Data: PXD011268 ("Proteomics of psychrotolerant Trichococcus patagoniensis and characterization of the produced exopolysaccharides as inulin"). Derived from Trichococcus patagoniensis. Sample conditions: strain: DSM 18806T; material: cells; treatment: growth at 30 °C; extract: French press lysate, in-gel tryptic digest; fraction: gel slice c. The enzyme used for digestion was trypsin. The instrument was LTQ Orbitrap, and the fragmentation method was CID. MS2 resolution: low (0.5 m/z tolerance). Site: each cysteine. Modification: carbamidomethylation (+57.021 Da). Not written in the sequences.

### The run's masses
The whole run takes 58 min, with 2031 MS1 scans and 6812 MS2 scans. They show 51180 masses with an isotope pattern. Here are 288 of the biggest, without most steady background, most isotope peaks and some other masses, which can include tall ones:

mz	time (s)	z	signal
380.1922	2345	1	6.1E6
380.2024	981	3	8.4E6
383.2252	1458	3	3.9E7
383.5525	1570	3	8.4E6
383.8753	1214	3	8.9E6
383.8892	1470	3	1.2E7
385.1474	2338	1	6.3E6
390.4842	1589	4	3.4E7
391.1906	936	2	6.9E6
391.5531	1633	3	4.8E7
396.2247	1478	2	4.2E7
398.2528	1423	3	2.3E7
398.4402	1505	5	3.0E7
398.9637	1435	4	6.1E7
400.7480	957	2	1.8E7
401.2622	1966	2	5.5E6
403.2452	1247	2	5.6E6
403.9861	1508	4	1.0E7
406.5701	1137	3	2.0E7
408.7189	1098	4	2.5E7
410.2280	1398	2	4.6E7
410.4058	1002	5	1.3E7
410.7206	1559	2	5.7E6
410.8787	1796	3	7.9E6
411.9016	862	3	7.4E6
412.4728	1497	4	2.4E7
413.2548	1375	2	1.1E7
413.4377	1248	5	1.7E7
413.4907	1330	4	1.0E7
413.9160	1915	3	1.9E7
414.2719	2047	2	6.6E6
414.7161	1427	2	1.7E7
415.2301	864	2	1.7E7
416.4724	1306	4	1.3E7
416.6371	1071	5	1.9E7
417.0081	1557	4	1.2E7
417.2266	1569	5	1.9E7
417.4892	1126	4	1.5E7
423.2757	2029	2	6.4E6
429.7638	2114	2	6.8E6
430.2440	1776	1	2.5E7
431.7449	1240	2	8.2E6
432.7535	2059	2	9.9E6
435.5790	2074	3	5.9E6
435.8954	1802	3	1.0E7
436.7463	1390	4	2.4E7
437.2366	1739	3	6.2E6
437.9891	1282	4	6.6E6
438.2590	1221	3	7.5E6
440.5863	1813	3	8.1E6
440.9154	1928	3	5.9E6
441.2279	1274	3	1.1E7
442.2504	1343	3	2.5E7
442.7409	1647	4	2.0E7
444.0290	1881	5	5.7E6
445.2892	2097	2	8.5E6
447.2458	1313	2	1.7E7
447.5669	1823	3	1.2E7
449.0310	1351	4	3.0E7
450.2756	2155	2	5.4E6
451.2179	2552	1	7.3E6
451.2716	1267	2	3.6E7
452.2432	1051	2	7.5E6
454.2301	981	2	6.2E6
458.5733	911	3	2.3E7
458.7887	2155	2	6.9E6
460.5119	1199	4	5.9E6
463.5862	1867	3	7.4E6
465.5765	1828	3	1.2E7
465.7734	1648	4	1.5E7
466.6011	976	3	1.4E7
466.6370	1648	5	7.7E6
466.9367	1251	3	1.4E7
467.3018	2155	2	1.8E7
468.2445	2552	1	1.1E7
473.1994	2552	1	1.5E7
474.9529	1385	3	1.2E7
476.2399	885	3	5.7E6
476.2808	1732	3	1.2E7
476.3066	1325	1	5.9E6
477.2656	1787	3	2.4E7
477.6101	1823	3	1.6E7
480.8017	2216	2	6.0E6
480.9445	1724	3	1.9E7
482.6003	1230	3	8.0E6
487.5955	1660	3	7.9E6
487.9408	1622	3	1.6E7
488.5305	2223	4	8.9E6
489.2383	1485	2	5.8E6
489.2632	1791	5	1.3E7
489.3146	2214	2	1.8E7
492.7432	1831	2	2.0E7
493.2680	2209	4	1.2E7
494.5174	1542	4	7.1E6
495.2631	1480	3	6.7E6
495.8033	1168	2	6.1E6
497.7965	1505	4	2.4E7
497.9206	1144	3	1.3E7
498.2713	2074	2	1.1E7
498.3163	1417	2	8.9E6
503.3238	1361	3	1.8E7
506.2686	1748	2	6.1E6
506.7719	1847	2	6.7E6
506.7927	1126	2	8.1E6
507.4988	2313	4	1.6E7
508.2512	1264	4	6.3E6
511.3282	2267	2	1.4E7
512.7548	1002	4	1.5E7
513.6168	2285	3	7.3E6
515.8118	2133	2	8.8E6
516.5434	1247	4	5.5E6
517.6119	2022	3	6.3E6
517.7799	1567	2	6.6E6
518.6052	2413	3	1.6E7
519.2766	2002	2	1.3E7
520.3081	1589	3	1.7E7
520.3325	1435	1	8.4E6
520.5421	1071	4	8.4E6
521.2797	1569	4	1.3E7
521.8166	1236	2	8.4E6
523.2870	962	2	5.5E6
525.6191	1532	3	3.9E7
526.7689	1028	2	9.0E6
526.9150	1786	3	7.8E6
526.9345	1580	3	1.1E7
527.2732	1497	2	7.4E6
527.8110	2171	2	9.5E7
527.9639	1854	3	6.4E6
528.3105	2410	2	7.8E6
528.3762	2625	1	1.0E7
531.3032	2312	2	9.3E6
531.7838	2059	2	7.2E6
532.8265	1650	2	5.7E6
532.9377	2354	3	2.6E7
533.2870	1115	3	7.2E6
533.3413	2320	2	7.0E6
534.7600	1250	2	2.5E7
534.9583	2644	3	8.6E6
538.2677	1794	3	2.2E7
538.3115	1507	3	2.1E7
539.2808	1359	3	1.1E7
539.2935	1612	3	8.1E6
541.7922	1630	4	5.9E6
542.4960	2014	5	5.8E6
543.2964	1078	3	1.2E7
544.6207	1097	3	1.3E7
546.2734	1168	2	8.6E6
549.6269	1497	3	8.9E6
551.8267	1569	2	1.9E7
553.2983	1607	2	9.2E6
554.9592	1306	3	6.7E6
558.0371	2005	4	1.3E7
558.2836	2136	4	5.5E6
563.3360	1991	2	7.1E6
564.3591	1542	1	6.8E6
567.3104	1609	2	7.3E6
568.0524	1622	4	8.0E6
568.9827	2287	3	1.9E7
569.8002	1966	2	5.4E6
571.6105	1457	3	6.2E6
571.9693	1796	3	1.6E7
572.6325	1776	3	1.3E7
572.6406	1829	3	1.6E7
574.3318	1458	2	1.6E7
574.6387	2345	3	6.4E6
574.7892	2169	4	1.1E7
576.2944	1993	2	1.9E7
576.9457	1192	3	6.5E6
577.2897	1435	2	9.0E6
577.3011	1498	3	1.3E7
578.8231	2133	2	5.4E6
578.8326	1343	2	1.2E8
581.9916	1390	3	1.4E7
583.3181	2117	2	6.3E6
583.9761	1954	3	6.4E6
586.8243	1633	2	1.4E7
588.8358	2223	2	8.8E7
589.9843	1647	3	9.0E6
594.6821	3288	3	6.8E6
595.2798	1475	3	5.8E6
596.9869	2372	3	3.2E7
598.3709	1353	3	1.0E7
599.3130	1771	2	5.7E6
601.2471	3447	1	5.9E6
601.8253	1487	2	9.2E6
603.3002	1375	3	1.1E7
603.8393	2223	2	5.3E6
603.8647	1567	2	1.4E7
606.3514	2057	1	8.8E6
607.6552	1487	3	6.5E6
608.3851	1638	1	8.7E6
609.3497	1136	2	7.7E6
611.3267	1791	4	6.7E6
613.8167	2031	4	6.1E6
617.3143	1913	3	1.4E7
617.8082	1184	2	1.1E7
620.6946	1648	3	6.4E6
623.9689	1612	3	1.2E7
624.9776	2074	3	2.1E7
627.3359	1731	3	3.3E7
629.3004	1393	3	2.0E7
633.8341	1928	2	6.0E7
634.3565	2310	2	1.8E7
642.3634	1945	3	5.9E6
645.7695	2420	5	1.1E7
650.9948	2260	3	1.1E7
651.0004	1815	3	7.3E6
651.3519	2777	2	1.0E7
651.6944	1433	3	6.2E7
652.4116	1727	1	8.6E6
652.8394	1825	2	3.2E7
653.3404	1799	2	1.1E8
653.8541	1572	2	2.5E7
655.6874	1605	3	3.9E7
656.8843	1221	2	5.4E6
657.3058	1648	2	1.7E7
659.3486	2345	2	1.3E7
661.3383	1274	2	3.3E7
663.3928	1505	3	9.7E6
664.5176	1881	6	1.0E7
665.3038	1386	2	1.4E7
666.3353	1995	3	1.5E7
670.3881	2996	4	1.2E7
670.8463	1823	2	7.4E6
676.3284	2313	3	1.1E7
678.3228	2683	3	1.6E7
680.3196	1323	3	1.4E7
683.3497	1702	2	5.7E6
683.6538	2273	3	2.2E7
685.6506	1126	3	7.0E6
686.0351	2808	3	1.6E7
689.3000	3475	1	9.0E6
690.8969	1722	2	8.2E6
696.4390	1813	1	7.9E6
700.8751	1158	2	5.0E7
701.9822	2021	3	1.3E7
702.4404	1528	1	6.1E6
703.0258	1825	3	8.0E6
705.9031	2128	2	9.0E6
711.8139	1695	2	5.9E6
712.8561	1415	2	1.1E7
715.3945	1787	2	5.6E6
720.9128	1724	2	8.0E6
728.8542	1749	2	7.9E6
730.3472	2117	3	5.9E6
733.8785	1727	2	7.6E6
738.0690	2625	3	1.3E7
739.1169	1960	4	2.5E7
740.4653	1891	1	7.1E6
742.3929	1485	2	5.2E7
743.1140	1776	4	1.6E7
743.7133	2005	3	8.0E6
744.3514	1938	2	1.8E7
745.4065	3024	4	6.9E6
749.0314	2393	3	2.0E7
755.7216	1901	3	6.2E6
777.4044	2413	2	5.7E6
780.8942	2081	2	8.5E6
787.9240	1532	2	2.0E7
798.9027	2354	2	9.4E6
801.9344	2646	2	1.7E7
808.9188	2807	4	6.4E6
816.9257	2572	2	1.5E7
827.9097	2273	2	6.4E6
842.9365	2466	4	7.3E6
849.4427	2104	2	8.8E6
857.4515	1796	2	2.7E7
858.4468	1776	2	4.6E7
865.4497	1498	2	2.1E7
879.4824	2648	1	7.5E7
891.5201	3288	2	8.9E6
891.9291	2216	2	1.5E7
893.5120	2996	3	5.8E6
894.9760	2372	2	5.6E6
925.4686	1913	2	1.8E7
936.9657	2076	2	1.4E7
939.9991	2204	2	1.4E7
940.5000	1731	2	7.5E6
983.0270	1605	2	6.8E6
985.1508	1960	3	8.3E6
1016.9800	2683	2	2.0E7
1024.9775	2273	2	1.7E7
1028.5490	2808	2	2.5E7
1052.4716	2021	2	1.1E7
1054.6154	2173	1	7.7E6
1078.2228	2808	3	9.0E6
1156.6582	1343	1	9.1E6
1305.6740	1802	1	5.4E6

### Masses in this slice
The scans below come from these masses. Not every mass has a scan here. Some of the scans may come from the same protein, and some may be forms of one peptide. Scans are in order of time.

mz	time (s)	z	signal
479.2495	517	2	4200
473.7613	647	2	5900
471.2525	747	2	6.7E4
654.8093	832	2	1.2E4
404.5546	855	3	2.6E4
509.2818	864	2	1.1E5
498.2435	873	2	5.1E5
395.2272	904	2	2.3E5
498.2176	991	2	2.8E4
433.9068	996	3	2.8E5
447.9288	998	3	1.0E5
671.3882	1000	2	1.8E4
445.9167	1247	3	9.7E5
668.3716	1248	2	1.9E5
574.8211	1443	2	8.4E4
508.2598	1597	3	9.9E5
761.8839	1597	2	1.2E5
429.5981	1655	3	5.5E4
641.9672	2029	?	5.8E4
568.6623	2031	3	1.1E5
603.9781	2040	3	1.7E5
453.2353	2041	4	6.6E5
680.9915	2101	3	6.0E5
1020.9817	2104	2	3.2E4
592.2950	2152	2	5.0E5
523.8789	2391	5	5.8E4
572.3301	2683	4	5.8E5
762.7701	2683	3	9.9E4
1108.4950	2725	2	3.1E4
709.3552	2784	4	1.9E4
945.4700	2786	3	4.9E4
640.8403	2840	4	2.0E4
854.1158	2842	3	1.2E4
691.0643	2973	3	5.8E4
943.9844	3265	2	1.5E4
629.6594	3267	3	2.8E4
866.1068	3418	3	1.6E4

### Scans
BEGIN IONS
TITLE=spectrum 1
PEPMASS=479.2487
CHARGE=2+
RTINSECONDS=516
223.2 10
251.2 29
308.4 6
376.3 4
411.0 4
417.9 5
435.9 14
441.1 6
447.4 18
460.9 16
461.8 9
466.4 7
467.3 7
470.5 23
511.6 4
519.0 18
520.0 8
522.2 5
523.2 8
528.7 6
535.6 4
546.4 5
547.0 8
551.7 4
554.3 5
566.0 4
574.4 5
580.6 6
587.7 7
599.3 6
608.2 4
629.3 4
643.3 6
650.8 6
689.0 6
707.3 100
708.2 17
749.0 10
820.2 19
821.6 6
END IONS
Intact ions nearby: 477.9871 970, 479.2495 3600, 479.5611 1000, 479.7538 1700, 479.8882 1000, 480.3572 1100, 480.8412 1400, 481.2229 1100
Explained peaks: 707.3 is y6 | 251.2 is b2 | 470.5 is precursor-18^2 | 820.2 is y7 | 708.2 is y6 13C | 223.2 is a2 | 522.2 is y4
Proposed sequence: HIGQVM[Oxidation]TR
Est. probability: 0.95
Other possibilities: n/a
Source protein: Transcriptional regulatory protein WalR (C8U37_11756, A0A2T5IF72)

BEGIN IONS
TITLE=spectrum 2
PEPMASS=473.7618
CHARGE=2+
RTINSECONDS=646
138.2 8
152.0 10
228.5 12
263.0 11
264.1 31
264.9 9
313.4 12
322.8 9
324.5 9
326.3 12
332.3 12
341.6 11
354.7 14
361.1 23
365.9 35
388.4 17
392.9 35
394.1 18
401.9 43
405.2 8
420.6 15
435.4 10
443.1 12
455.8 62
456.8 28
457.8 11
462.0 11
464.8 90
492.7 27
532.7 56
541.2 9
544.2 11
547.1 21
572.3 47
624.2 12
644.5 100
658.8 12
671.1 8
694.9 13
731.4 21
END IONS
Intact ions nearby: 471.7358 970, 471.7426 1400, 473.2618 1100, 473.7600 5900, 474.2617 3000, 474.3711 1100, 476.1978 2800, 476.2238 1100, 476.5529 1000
Explained peaks: 644.5 is y5 | 464.8 is precursor-18^2 | 401.9 is y7^2 | 731.4 is y6 | 322.8 is y5^2
Proposed sequence: GSASPIMKR
Est. probability: 0.98
Other possibilities: n/a
Source protein: Large ribosomal subunit protein uL22 (rplV, A0A2T5IP96)

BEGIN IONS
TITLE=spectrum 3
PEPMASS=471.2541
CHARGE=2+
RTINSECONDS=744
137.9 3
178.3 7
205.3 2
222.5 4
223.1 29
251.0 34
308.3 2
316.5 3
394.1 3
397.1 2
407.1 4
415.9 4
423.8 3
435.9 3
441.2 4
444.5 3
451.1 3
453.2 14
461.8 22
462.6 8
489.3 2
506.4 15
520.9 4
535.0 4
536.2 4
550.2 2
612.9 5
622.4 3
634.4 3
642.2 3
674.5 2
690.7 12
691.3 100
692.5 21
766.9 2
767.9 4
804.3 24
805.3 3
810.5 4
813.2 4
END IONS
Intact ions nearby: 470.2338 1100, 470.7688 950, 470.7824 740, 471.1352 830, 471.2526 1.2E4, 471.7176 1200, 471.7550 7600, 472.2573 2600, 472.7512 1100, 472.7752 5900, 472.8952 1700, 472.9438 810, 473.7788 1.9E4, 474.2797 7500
Relative to scan 1, the neutral mass is about 15.99 Da lighter. Shared peaks include that scan's b2. Moved by the same mass: scan 1's y6 to 691.3, y7 to 804.3.
Explained peaks: 691.3 is y6 | 251.0 is b2 | 223.1 is a2 | 804.3 is y7 | 407.1 is y3 | 805.3 is y7 13C | 489.3 is y4-17
Proposed sequence: HIGQVMTR
Est. probability: 0.99
Other possibilities: n/a
Source protein: Transcriptional regulatory protein WalR (C8U37_11756, A0A2T5IF72)

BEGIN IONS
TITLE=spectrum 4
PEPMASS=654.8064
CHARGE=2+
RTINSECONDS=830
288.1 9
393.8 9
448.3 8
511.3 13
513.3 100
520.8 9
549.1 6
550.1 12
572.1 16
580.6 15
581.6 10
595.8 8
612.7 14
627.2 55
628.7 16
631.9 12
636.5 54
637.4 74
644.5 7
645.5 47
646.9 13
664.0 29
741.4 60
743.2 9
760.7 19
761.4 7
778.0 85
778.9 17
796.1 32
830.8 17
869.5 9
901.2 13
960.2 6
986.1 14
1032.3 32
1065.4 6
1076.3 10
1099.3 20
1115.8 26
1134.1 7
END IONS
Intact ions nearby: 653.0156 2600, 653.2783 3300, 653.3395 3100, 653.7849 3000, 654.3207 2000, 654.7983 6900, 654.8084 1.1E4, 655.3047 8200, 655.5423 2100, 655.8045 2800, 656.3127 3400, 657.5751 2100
Explained peaks: 513.3 is y4 | 741.4 is y6 | 627.2 is y5 | 645.5 is precursor-18^2 | 796.1 is b6 | 1032.3 is y8 | 664.0 is b5-18 | 550.1 is b4-18 | 288.1 is y2 | 869.5 is y7
Proposed sequence: EM[Oxidation]YQNNPQLR
Est. probability: 0.99
Other possibilities: n/a
Source protein: 3'-5' exoribonuclease (C8U37_10135, A0A2T5IQV4)

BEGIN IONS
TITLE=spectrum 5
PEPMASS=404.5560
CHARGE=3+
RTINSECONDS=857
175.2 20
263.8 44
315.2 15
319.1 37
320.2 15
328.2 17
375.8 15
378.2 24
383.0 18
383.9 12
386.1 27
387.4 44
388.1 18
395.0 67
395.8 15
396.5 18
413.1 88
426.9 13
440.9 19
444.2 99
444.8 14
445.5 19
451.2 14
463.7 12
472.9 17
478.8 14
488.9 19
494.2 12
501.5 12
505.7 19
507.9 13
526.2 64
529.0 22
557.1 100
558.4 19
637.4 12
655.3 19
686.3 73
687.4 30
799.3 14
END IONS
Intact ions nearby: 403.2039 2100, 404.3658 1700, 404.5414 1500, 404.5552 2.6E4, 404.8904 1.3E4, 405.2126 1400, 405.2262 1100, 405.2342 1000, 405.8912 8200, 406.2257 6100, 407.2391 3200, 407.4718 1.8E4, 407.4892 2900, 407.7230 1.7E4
Explained peaks: 557.1 is b5 | 444.2 is b4 | 413.1 is y3 | 686.3 is b6 | 526.2 is y4 | 263.8 is y4^2 | 687.4 is b6 13C | 175.2 is y1 | 655.3 is y5 | 328.2 is y5^2 | 375.8 is y6-18^2 | 315.2 is b3 | 451.2 is b8^2 | 799.3 is b7
Proposed sequence: RGTEIELTHR
Est. probability: 0.99
Other possibilities: n/a
Source protein: Transcriptional regulatory protein WalR (C8U37_11756, A0A2T5IF72)

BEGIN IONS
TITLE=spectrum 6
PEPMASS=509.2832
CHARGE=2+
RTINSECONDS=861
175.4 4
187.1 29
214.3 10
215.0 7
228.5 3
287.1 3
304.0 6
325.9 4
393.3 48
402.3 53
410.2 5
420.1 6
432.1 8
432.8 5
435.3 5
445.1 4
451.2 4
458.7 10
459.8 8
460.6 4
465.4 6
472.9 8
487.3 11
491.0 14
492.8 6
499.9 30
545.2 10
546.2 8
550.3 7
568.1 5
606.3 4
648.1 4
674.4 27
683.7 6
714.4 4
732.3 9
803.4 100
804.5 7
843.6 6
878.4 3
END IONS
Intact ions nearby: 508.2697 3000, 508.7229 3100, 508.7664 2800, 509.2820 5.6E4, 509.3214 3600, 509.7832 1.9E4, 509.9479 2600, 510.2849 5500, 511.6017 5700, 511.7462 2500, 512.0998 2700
Explained peaks: 803.4 is y6 | 402.3 is y6^2 | 393.3 is y6-18^2 | 499.9 is precursor-18^2 | 187.1 is a2 | 674.4 is y5 | 545.2 is y4 | 458.7 is y7^2 | 432.1 is y3 | 804.5 is y6 13C | 215.0 is b2 | 304.0 is y2 | 568.1 is b5-18 | 445.1 is a4 | 714.4 is b6 | 287.1 is y2-17
Proposed sequence: TIEELKER
Est. probability: 0.99
Other possibilities: n/a
Source protein: 23S rRNA (Guanosine2251-2'-O)-methyltransferase (C8U37_11167, A0A2T5IJJ1)

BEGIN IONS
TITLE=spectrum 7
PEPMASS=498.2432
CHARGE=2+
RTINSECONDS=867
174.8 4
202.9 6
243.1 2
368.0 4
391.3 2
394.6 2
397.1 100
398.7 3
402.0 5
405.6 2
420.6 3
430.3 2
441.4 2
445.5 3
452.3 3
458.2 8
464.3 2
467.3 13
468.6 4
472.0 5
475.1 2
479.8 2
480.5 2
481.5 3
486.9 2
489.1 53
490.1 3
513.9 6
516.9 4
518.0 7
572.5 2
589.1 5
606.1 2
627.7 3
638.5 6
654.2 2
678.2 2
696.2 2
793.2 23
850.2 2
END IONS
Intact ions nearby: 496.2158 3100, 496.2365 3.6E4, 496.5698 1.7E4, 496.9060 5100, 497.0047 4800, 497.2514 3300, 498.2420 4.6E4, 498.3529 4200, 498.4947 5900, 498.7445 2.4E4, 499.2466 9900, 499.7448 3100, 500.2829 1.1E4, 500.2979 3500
Explained peaks: 397.1 is y7^2 | 489.1 is precursor-18^2 | 793.2 is y7 | 458.2 is b5 | 202.9 is b2 | 678.2 is y6-18
Proposed sequence: TTPGTFSER
Est. probability: 0.55
Other possibilities: another sequence or form (confidence 0.45)
Source protein: 3'-5' exoribonuclease (C8U37_10135, A0A2T5IQV4), if the peptide is right

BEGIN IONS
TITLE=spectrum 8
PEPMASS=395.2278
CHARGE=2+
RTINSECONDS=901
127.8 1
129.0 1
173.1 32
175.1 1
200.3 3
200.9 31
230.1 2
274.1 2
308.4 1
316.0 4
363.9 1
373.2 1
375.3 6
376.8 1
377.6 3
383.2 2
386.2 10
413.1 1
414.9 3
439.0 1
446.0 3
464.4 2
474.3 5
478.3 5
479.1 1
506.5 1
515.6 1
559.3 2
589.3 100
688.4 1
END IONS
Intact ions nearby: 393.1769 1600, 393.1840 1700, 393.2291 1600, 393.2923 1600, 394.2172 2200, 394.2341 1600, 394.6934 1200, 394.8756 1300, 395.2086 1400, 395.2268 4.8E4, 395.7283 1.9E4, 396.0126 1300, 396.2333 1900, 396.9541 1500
Explained peaks: 589.3 is y5 | 173.1 is a2 | 200.9 is b2 | 386.2 is precursor-18^2 | 375.3 is y3 | 474.3 is y4 | 316.0 is b3
Proposed sequence: TVDVTVR
Est. probability: 0.99
Other possibilities: n/a
Source protein: Transcriptional regulatory protein WalR (C8U37_11756, A0A2T5IF72)

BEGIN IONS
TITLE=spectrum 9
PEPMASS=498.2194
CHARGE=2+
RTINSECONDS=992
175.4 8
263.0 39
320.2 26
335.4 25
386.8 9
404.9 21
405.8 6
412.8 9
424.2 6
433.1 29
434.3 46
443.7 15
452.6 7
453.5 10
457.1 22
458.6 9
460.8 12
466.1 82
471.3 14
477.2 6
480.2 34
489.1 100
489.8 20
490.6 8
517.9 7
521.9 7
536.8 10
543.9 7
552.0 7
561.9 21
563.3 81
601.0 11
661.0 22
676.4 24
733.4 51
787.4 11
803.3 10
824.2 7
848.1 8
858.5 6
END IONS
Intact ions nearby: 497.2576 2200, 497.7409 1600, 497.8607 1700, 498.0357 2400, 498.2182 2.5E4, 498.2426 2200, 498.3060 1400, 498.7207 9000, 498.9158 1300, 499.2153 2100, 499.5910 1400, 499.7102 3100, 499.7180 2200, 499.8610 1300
Explained peaks: 489.1 is precursor-18^2 | 563.3 is y4 | 733.4 is y6 | 434.3 is y3 | 263.0 is b2 | 433.1 is b4 | 320.2 is b3 | 335.4 is y2 | 676.4 is y5 | 803.3 is b7-18
Proposed sequence: M[Oxidation]DGLEVCR
Est. probability: 0.99
Other possibilities: n/a
Source protein: Transcriptional regulatory protein WalR (C8U37_11756, A0A2T5IF72)

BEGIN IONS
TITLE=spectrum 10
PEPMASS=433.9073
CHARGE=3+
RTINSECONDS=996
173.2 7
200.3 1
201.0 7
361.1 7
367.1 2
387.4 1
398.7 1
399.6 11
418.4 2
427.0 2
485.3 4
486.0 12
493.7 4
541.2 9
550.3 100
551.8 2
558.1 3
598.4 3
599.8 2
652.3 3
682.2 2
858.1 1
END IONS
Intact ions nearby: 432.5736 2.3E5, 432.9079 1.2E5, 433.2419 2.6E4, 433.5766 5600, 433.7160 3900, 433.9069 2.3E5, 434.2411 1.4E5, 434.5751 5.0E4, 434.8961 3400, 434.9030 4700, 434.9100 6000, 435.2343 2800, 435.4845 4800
Explained peaks: 550.3 is y9^2 | 541.2 is y9-18^2 or y5-17 | 201.0 is b2 | 361.1 is y6^2 | 173.2 is a2 | 493.7 is y8^2 | 558.1 is y5 | 599.8 is y10^2
Proposed sequence: TVIQHYPTVNK
Est. probability: 0.99
Other possibilities: n/a
Source protein: 3'-5' exoribonuclease (C8U37_10135, A0A2T5IQV4)

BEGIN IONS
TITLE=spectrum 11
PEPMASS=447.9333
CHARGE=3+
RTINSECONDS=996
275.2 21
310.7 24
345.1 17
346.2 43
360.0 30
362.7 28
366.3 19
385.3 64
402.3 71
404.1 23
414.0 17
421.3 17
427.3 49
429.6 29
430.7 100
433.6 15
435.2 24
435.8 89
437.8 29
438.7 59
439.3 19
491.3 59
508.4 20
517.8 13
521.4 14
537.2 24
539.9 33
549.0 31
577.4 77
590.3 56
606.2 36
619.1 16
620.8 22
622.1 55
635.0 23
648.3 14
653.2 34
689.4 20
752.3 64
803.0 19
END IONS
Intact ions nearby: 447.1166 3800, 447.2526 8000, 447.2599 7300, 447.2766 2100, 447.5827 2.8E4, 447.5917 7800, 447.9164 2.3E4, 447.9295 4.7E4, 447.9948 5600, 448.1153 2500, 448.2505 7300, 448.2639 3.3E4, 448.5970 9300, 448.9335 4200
Explained peaks: 577.4 is y10^2 | 385.3 is y10^3 | 752.3 is b7 | 491.3 is y4 | 590.3 is y5 | 653.2 is b6 | 404.1 is y3 | 620.8 is y11^2 | 275.2 is y2 | 689.4 is y6 | 345.1 is y6^2
Proposed sequence: TSHITIVVSEKK
Est. probability: 0.99
Other possibilities: n/a
Source protein: Large ribosomal subunit protein uL22 (rplV, A0A2T5IP96)

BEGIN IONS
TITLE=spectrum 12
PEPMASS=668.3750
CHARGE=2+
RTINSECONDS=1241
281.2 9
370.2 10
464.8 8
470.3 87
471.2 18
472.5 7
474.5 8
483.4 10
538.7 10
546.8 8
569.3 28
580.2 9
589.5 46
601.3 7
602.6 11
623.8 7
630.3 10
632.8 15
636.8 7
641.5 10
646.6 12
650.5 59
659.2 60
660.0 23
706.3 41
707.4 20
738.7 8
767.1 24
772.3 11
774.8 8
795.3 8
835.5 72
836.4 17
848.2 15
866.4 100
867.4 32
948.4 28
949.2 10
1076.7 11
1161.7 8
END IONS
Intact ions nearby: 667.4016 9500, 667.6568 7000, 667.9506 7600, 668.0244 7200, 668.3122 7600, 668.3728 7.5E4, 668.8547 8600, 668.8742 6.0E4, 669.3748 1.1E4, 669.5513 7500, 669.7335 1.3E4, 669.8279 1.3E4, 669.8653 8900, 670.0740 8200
Explained peaks: 866.4 is b9 | 470.3 is y4 | 835.5 is y7 | 659.2 is precursor-18^2 | 589.5 is y11^2 | 706.3 is y6 | 867.4 is b9 13C | 948.4 is y8 | 569.3 is y5 | 767.1 is b8 | 707.4 is y6 13C | 471.2 is y4 13C | 836.4 is y7 13C | 632.8 is y12^2 | 1076.7 is y10 | 538.7 is y10^2 | 630.3 is b7 | 370.2 is b5-18 | 1161.7 is b12 | 623.8 is y12-18^2
Proposed sequence: ASTGAIEHVPVVR
Est. probability: 0.99
Other possibilities: n/a
Source protein: 23S rRNA (Guanosine2251-2'-O)-methyltransferase (C8U37_11167, A0A2T5IJJ1)

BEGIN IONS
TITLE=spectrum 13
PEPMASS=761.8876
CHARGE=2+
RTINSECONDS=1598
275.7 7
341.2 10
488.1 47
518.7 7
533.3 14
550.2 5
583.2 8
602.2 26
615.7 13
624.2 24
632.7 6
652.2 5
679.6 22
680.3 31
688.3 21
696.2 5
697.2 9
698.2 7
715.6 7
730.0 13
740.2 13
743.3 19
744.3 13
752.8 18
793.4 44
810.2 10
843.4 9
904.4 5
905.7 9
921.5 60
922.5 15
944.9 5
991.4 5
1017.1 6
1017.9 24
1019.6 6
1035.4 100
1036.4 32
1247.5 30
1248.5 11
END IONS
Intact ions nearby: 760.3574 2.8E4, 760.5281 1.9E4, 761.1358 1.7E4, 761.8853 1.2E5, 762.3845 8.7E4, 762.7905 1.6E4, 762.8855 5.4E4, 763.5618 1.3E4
Explained peaks: 1035.4 is b9 | 921.5 is b8 | 488.1 is y4 | 793.4 is b7 | 1036.4 is b9 13C | 680.3 is b6 | 1247.5 is b11 | 602.2 is y5 | 624.2 is b11^2 | 688.3 is b12^2 | 752.8 is precursor-18^2 | 922.5 is b8 13C | 533.3 is b5 | 730.0 is y6 | 1248.5 is b11 13C | 843.4 is y7 | 904.4 is b8-17 | 652.2 is a6
Proposed sequence: RGVGYFLKNPDQE
Est. probability: 0.99
Other possibilities: n/a
Source protein: Transcriptional regulatory protein WalR (C8U37_11756, A0A2T5IF72)

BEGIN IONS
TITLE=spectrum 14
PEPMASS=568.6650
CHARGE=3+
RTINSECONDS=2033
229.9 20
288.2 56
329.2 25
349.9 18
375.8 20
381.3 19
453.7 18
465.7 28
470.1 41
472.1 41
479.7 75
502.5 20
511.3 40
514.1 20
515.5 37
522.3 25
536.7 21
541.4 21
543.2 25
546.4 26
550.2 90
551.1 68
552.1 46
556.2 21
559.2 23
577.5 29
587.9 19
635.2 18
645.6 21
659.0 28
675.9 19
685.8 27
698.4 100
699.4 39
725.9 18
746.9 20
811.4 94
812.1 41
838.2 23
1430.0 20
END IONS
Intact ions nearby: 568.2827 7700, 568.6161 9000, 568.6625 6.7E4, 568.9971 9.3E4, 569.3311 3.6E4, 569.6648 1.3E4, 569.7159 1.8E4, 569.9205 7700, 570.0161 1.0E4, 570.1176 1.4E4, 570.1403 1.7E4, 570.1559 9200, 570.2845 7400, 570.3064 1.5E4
Explained peaks: 698.4 is b6 | 811.4 is b7 | 479.7 is b8^2 | 470.1 is b4 | 699.4 is b6 13C | 659.0 is b12^2 | 543.2 is b10-17^2 or b10-18^2 | 559.2 is y10-18^2 | 514.1 is b9-18^2 or b14-18^3 | 349.9 is b6^2 | 725.9 is y13^2
Proposed sequence: RPSEVELFSGTILKK
Est. probability: 0.99
Other possibilities: n/a
Source protein: 2-dehydropantoate 2-reductase (C8U37_11451, A0A2T5IHJ3)

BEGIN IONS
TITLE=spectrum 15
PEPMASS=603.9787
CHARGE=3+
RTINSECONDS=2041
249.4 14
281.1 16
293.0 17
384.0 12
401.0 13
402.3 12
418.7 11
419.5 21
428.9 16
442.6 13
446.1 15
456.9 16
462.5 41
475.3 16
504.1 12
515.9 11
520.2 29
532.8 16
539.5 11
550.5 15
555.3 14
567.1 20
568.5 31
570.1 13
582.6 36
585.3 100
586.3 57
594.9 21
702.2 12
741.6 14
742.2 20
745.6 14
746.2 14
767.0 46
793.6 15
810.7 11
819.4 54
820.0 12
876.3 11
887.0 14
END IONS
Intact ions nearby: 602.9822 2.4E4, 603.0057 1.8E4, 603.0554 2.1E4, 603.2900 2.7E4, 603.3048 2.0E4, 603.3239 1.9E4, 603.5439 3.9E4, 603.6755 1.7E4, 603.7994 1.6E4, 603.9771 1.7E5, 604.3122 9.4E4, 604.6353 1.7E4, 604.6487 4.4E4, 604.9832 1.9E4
Explained peaks: 819.4 is y14^2 | 462.5 is y7^2 | 520.2 is y8^2 | 745.6 is b14-18^2 | 555.3 is y9^2 | 402.3 is y3
Proposed sequence: TAGDKLDADIM[Oxidation]NFVKR
Est. probability: 0.90
Other possibilities: n/a
Source protein: Cell shape-determining protein MreB (mreB, A0A2T5IN65)

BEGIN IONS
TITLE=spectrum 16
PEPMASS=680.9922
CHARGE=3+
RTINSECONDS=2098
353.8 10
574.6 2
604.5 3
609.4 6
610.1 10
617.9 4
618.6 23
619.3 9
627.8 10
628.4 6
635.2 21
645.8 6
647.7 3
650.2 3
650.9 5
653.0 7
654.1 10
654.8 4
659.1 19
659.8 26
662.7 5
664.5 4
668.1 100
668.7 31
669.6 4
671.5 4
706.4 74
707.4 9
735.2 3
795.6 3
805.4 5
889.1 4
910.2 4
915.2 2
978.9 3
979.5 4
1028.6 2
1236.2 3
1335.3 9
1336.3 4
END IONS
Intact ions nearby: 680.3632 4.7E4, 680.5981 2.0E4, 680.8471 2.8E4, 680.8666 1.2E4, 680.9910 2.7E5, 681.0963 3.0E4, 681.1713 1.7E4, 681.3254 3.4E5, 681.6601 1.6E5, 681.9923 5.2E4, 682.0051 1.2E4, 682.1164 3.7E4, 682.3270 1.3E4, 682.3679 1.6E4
Explained peaks: 668.1 is b11^2 | 706.4 is y6 | 618.6 is b10^2 | 353.8 is y6^2 | 1335.3 is b11 | 707.4 is y6 13C | 609.4 is y5 | 645.8 is y11^2 | 805.4 is y7 | 1336.3 is b11 13C | 889.1 is y15^2
Proposed sequence: TYSYHVWNNAVPSAFER
Est. probability: 0.90
Other possibilities: n/a
Source protein: tRNA pseudouridine synthase A (truA, A0A2T5IM93)

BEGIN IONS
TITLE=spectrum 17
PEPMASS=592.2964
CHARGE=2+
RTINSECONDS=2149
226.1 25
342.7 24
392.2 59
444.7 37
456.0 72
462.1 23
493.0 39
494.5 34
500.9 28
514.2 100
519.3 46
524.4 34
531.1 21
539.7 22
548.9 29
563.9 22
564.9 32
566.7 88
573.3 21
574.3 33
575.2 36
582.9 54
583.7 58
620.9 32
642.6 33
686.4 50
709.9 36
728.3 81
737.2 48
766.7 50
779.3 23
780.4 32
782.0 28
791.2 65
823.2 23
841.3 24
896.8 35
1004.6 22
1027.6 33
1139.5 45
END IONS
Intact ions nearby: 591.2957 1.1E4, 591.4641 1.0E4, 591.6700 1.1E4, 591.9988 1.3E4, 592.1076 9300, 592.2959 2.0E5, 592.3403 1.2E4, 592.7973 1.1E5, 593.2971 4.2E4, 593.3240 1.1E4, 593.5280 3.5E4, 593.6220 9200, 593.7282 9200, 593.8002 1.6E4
Explained peaks: 514.2 is y8^2 | 728.3 is y6 | 456.0 is b4 | 791.2 is b7 | 582.9 is precursor-18^2 | 1027.6 is y8 | 564.9 is y5 | 841.3 is y7 | 823.2 is y7-18 | 563.9 is y9^2
Proposed sequence: GVWIYATDMK
Est. probability: 0.99
Other possibilities: n/a
Source protein: 23S rRNA (Guanosine2251-2'-O)-methyltransferase (C8U37_11167, A0A2T5IJJ1)

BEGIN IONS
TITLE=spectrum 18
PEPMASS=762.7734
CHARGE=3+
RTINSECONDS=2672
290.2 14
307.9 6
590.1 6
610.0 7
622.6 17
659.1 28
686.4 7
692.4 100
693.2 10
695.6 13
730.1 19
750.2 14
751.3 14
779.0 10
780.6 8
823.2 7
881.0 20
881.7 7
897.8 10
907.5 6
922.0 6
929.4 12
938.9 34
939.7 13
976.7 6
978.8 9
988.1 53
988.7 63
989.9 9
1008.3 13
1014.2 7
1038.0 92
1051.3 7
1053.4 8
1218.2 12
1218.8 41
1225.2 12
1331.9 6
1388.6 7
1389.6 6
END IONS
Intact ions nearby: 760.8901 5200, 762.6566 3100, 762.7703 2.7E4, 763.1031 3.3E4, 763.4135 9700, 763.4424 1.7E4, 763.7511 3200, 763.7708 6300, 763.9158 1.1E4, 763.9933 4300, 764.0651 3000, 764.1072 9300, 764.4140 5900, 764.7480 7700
Explained peaks: 692.4 is y18^3 | 1038.0 is y18^2 | 988.1 is y17^2 | 938.9 is y16^2 | 659.1 is y17^3 | 881.0 is y15^2 | 730.1 is y19^3 | 622.6 is y5 | 750.2 is y6 or y13-18^2 | 1388.6 is y12 | 976.7 is y8 | 590.1 is y10^2 | 1389.6 is y12 13C
Proposed sequence: VLVVDDEKPISDIIKFNLTK
Est. probability: 0.99
Other possibilities: n/a
Source protein: Transcriptional regulatory protein WalR (C8U37_11756, A0A2T5IF72)

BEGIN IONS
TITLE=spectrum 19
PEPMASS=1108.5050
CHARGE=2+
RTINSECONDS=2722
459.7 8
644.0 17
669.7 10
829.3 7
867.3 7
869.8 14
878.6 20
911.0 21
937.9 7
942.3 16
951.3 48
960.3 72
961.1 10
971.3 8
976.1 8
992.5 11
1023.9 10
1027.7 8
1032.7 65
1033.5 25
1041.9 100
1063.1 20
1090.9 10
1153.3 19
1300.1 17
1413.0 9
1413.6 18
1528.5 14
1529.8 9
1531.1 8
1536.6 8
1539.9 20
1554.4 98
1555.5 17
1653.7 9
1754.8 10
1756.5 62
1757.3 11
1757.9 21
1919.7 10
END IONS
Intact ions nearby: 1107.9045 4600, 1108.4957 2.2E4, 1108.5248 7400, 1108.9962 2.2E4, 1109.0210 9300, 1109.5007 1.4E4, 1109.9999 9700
Explained peaks: 1041.9 is b19^2 | 1554.4 is y13 | 960.3 is b18^2 | 1032.7 is b19-18^2 | 1756.5 is b17 | 951.3 is b18-18^2 | 878.6 is b17^2 | 1063.1 is y8 | 1153.3 is b12 | 1413.6 is b14 | 1555.5 is y13 13C | 644.0 is b7-18 | 1300.1 is b13 | 1528.5 is b15 | 1757.3 is b17 13C | 1919.7 is b18 | 1754.8 is y15 | 1653.7 is y14 | 459.7 is y3 | 1536.6 is y13-18 | 829.3 is b16^2
Proposed sequence: SDAGMTVPSHGLFLDEVYYD
Est. probability: 0.99
Other possibilities: n/a
Source protein: tRNA pseudouridine synthase A (truA, A0A2T5IM93)

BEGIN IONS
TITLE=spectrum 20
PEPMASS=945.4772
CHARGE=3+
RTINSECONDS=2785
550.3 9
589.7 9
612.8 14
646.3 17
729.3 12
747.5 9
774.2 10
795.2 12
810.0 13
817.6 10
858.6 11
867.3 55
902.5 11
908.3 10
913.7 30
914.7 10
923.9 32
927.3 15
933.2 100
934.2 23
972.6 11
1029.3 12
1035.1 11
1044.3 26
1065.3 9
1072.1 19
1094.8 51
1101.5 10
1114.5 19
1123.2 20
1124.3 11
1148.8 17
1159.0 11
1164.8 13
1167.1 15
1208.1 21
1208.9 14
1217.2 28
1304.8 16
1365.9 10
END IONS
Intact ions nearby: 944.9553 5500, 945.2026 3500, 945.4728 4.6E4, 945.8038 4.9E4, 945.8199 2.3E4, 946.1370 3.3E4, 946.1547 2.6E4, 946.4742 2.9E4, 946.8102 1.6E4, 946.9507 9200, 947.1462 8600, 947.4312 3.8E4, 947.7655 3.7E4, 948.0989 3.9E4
Explained peaks: 867.3 is b16^2 | 1094.8 is b21^2 | 923.9 is b17^2 | 646.3 is y6 | 1167.1 is b23^2 | 729.3 is y7-18 | 858.6 is b16-18^2 | 1101.5 is y11 | 747.5 is y7
Proposed sequence: CAFEKIQEEIGSGANVLGLATGSTPER
Est. probability: 0.90
Other possibilities: n/a
Source protein: Glucosamine-6-phosphate deaminase (C8U37_12142, A0A2T5ICR2)

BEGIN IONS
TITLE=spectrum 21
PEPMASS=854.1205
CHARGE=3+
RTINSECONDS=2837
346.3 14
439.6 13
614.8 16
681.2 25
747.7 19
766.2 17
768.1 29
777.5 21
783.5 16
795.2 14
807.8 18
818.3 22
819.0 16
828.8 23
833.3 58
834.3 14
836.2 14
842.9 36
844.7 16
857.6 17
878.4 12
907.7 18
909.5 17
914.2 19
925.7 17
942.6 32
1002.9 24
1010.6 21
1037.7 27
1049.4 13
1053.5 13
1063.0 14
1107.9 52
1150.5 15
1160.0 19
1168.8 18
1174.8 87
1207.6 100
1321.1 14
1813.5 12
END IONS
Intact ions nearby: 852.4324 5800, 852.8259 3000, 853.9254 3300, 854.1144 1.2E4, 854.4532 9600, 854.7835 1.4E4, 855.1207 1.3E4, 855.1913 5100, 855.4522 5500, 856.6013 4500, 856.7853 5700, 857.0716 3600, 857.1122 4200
Explained peaks: 1207.6 is b21^2 | 1174.8 is y20^2 | 1107.9 is b19^2 | 942.6 is b8 | 1002.9 is y17^2 | 818.3 is y7 | 914.2 is y16-18^2 | 907.7 is b16^2 | 857.6 is y15-18^2 | 766.2 is b13^2 | 346.3 is y3 | 1053.5 is y18^2
Proposed sequence: VIIETCLLTDDEKVIACQLAQK
Est. probability: 0.90
Other possibilities: n/a
Source protein: Deoxyribose-phosphate aldolase (deoC, A0A2T5IKD9)

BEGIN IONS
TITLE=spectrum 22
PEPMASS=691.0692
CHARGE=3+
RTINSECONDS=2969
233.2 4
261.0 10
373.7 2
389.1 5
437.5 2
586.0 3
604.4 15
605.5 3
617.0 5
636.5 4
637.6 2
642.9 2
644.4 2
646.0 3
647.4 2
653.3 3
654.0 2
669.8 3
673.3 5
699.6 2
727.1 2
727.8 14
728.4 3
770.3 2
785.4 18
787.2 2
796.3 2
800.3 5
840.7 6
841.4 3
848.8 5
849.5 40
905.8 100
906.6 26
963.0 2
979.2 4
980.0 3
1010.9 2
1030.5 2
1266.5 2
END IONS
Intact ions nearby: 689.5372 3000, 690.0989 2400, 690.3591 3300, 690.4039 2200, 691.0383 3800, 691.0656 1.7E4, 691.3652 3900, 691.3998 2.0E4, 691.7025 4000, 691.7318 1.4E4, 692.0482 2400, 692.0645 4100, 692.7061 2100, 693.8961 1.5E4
Explained peaks: 905.8 is y18^2 | 849.5 is y17^2 | 785.4 is y16^2 | 604.4 is y18^3 | 727.8 is y15^2 | 261.0 is b2 | 617.0 is b5 | 800.3 is y8 | 979.2 is y19^2 | 636.5 is b12^2 | 653.3 is y19^3 | 586.0 is y11^2 | 699.6 is y14^2 | 1030.5 is b10 | 963.0 is b19^2 | 642.9 is y13^2 | 787.2 is b7
Proposed sequence: LFIQDGLGGEKLGDIIALAK
Est. probability: 0.99
Other possibilities: n/a
Source protein: 23S rRNA (Guanosine2251-2'-O)-methyltransferase (C8U37_11167, A0A2T5IJJ1)

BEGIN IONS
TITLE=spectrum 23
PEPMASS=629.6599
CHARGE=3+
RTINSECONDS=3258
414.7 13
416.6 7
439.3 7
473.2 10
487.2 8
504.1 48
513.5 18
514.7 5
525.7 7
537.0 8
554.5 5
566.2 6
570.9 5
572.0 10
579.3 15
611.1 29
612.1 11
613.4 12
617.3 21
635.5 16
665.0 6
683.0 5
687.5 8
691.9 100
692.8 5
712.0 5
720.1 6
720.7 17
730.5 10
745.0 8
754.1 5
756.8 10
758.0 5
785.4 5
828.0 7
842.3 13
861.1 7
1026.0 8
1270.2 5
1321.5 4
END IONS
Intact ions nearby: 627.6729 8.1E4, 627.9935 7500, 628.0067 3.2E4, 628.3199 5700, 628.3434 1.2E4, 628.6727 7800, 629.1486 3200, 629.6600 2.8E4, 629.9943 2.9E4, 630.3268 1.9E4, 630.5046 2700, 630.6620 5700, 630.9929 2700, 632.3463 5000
Explained peaks: 691.9 is b12^2 | 504.1 is y5 | 617.3 is y6 | 513.5 is b9^2 | 635.5 is b11^2 | 579.3 is b10^2 | 842.3 is b7 or b15^2 | 572.0 is y11^2 | 745.0 is b6 | 861.1 is y8
Proposed sequence: QWDTTLPLAMIIGNEGK
Est. probability: 0.90
Other possibilities: n/a
Source protein: 23S rRNA (Guanosine2251-2'-O)-methyltransferase (C8U37_11167, A0A2T5IJJ1)

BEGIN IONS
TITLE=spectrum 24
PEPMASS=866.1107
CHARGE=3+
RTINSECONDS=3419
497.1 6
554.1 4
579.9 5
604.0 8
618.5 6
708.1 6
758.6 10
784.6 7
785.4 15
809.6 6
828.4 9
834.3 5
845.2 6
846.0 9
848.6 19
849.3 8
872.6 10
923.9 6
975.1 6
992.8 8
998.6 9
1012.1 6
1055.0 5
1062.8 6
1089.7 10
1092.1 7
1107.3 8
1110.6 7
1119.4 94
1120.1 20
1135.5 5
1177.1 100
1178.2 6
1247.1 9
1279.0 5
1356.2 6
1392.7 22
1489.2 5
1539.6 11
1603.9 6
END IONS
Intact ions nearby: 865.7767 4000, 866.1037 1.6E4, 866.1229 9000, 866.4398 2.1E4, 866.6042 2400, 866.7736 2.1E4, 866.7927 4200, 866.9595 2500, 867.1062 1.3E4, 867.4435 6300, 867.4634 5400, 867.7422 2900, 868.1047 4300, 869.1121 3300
Explained peaks: 1177.1 is y21^2 | 1119.4 is y20^2 | 1392.7 is y13 | 785.4 is y21^3 | 758.6 is y7 | 1089.7 is b9 | 828.4 is y22^3 | 992.8 is y9 | 1110.6 is y20-18^2 | 1603.9 is y15-17 | 497.1 is y9^2
Proposed sequence: NEDPFFIILDGVEDPHNLGSVLR
Est. probability: 0.90
Other possibilities: n/a
Source protein: 23S rRNA (Guanosine2251-2'-O)-methyltransferase (C8U37_11167, A0A2T5IJJ1)

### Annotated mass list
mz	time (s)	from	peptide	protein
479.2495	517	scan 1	HIGQVM[Oxidation]TR	Transcriptional regulatory protein WalR (A0A2T5IF72)
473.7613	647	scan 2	GSASPIMKR	rplV
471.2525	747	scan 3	HIGQVMTR	Transcriptional regulatory protein WalR (A0A2T5IF72)
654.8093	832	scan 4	EM[Oxidation]YQNNPQLR	3'-5' exoribonuclease (A0A2T5IQV4)
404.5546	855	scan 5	RGTEIELTHR	Transcriptional regulatory protein WalR (A0A2T5IF72)
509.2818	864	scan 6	TIEELKER	23S rRNA (Guanosine2251-2'-O)-methyltransferase (A0A2T5IJJ1)
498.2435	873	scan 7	TTPGTFSER (uncertain)	3'-5' exoribonuclease (A0A2T5IQV4), if the peptide is right
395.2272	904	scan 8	TVDVTVR	Transcriptional regulatory protein WalR (A0A2T5IF72)
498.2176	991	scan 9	M[Oxidation]DGLEVCR	Transcriptional regulatory protein WalR (A0A2T5IF72)
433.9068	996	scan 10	TVIQHYPTVNK	3'-5' exoribonuclease (A0A2T5IQV4)
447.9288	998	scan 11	TSHITIVVSEKK	rplV
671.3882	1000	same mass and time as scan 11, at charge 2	TSHITIVVSEKK	rplV
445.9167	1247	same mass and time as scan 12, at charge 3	ASTGAIEHVPVVR	23S rRNA (Guanosine2251-2'-O)-methyltransferase (A0A2T5IJJ1)
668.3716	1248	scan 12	ASTGAIEHVPVVR	23S rRNA (Guanosine2251-2'-O)-methyltransferase (A0A2T5IJJ1)
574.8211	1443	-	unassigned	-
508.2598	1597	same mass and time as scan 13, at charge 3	RGVGYFLKNPDQE	Transcriptional regulatory protein WalR (A0A2T5IF72)
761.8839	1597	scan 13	RGVGYFLKNPDQE	Transcriptional regulatory protein WalR (A0A2T5IF72)
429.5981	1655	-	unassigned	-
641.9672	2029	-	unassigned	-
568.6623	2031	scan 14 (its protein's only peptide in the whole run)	RPSEVELFSGTILKK	2-dehydropantoate 2-reductase (A0A2T5IHJ3) (rests on one peptide)
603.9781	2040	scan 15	TAGDKLDADIM[Oxidation]NFVKR	mreB
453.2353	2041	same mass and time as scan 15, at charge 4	TAGDKLDADIM[Oxidation]NFVKR	mreB
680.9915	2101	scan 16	TYSYHVWNNAVPSAFER	truA
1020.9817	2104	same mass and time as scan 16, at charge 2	TYSYHVWNNAVPSAFER	truA
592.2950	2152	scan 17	GVWIYATDMK	23S rRNA (Guanosine2251-2'-O)-methyltransferase (A0A2T5IJJ1)
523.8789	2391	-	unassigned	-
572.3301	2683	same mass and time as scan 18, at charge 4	VLVVDDEKPISDIIKFNLTK	Transcriptional regulatory protein WalR (A0A2T5IF72)
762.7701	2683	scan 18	VLVVDDEKPISDIIKFNLTK	Transcriptional regulatory protein WalR (A0A2T5IF72)
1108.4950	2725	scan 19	SDAGMTVPSHGLFLDEVYYD	truA
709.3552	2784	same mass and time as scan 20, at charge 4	CAFEKIQEEIGSGANVLGLATGSTPER	Glucosamine-6-phosphate deaminase (A0A2T5ICR2)
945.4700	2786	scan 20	CAFEKIQEEIGSGANVLGLATGSTPER	Glucosamine-6-phosphate deaminase (A0A2T5ICR2)
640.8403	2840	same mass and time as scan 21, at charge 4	VIIETCLLTDDEKVIACQLAQK	deoC
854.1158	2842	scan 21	VIIETCLLTDDEKVIACQLAQK	deoC
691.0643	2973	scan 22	LFIQDGLGGEKLGDIIALAK	23S rRNA (Guanosine2251-2'-O)-methyltransferase (A0A2T5IJJ1)
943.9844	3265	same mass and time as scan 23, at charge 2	QWDTTLPLAMIIGNEGK	23S rRNA (Guanosine2251-2'-O)-methyltransferase (A0A2T5IJJ1)
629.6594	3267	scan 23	QWDTTLPLAMIIGNEGK	23S rRNA (Guanosine2251-2'-O)-methyltransferase (A0A2T5IJJ1)
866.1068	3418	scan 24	NEDPFFIILDGVEDPHNLGSVLR	23S rRNA (Guanosine2251-2'-O)-methyltransferase (A0A2T5IJJ1)

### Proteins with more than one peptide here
- Scans 1, 3, 5, 8, 9, 13 and 18: 6 peptides of Transcriptional regulatory protein WalR (C8U37_11756, A0A2T5IF72). These scans cover residues 4-23, 58-65, 152-161, 172-179, 197-203 and 223-235 of its 235 residues.
- Scans 2 and 11: 2 peptides of Large ribosomal subunit protein uL22 (rplV, A0A2T5IP96). These scans cover residues 96-116 of its 118 residues.
- Scans 4 and 10: 2 peptides of 3'-5' exoribonuclease (C8U37_10135, A0A2T5IQV4). These scans cover residues 74-83 and 173-183 of its 322 residues. Scan 7 may belong here too.
- Scans 6, 12, 17, 22, 23 and 24: 6 peptides of 23S rRNA (Guanosine2251-2'-O)-methyltransferase (C8U37_11167, A0A2T5IJJ1). These scans cover residues 63-82, 131-153, 180-192, 199-216 and 222-238 of its 282 residues.
- Scans 16 and 19: 2 peptides of tRNA pseudouridine synthase A (truA, A0A2T5IM93). These scans cover residues 110-126 and 227-246 of its 246 residues.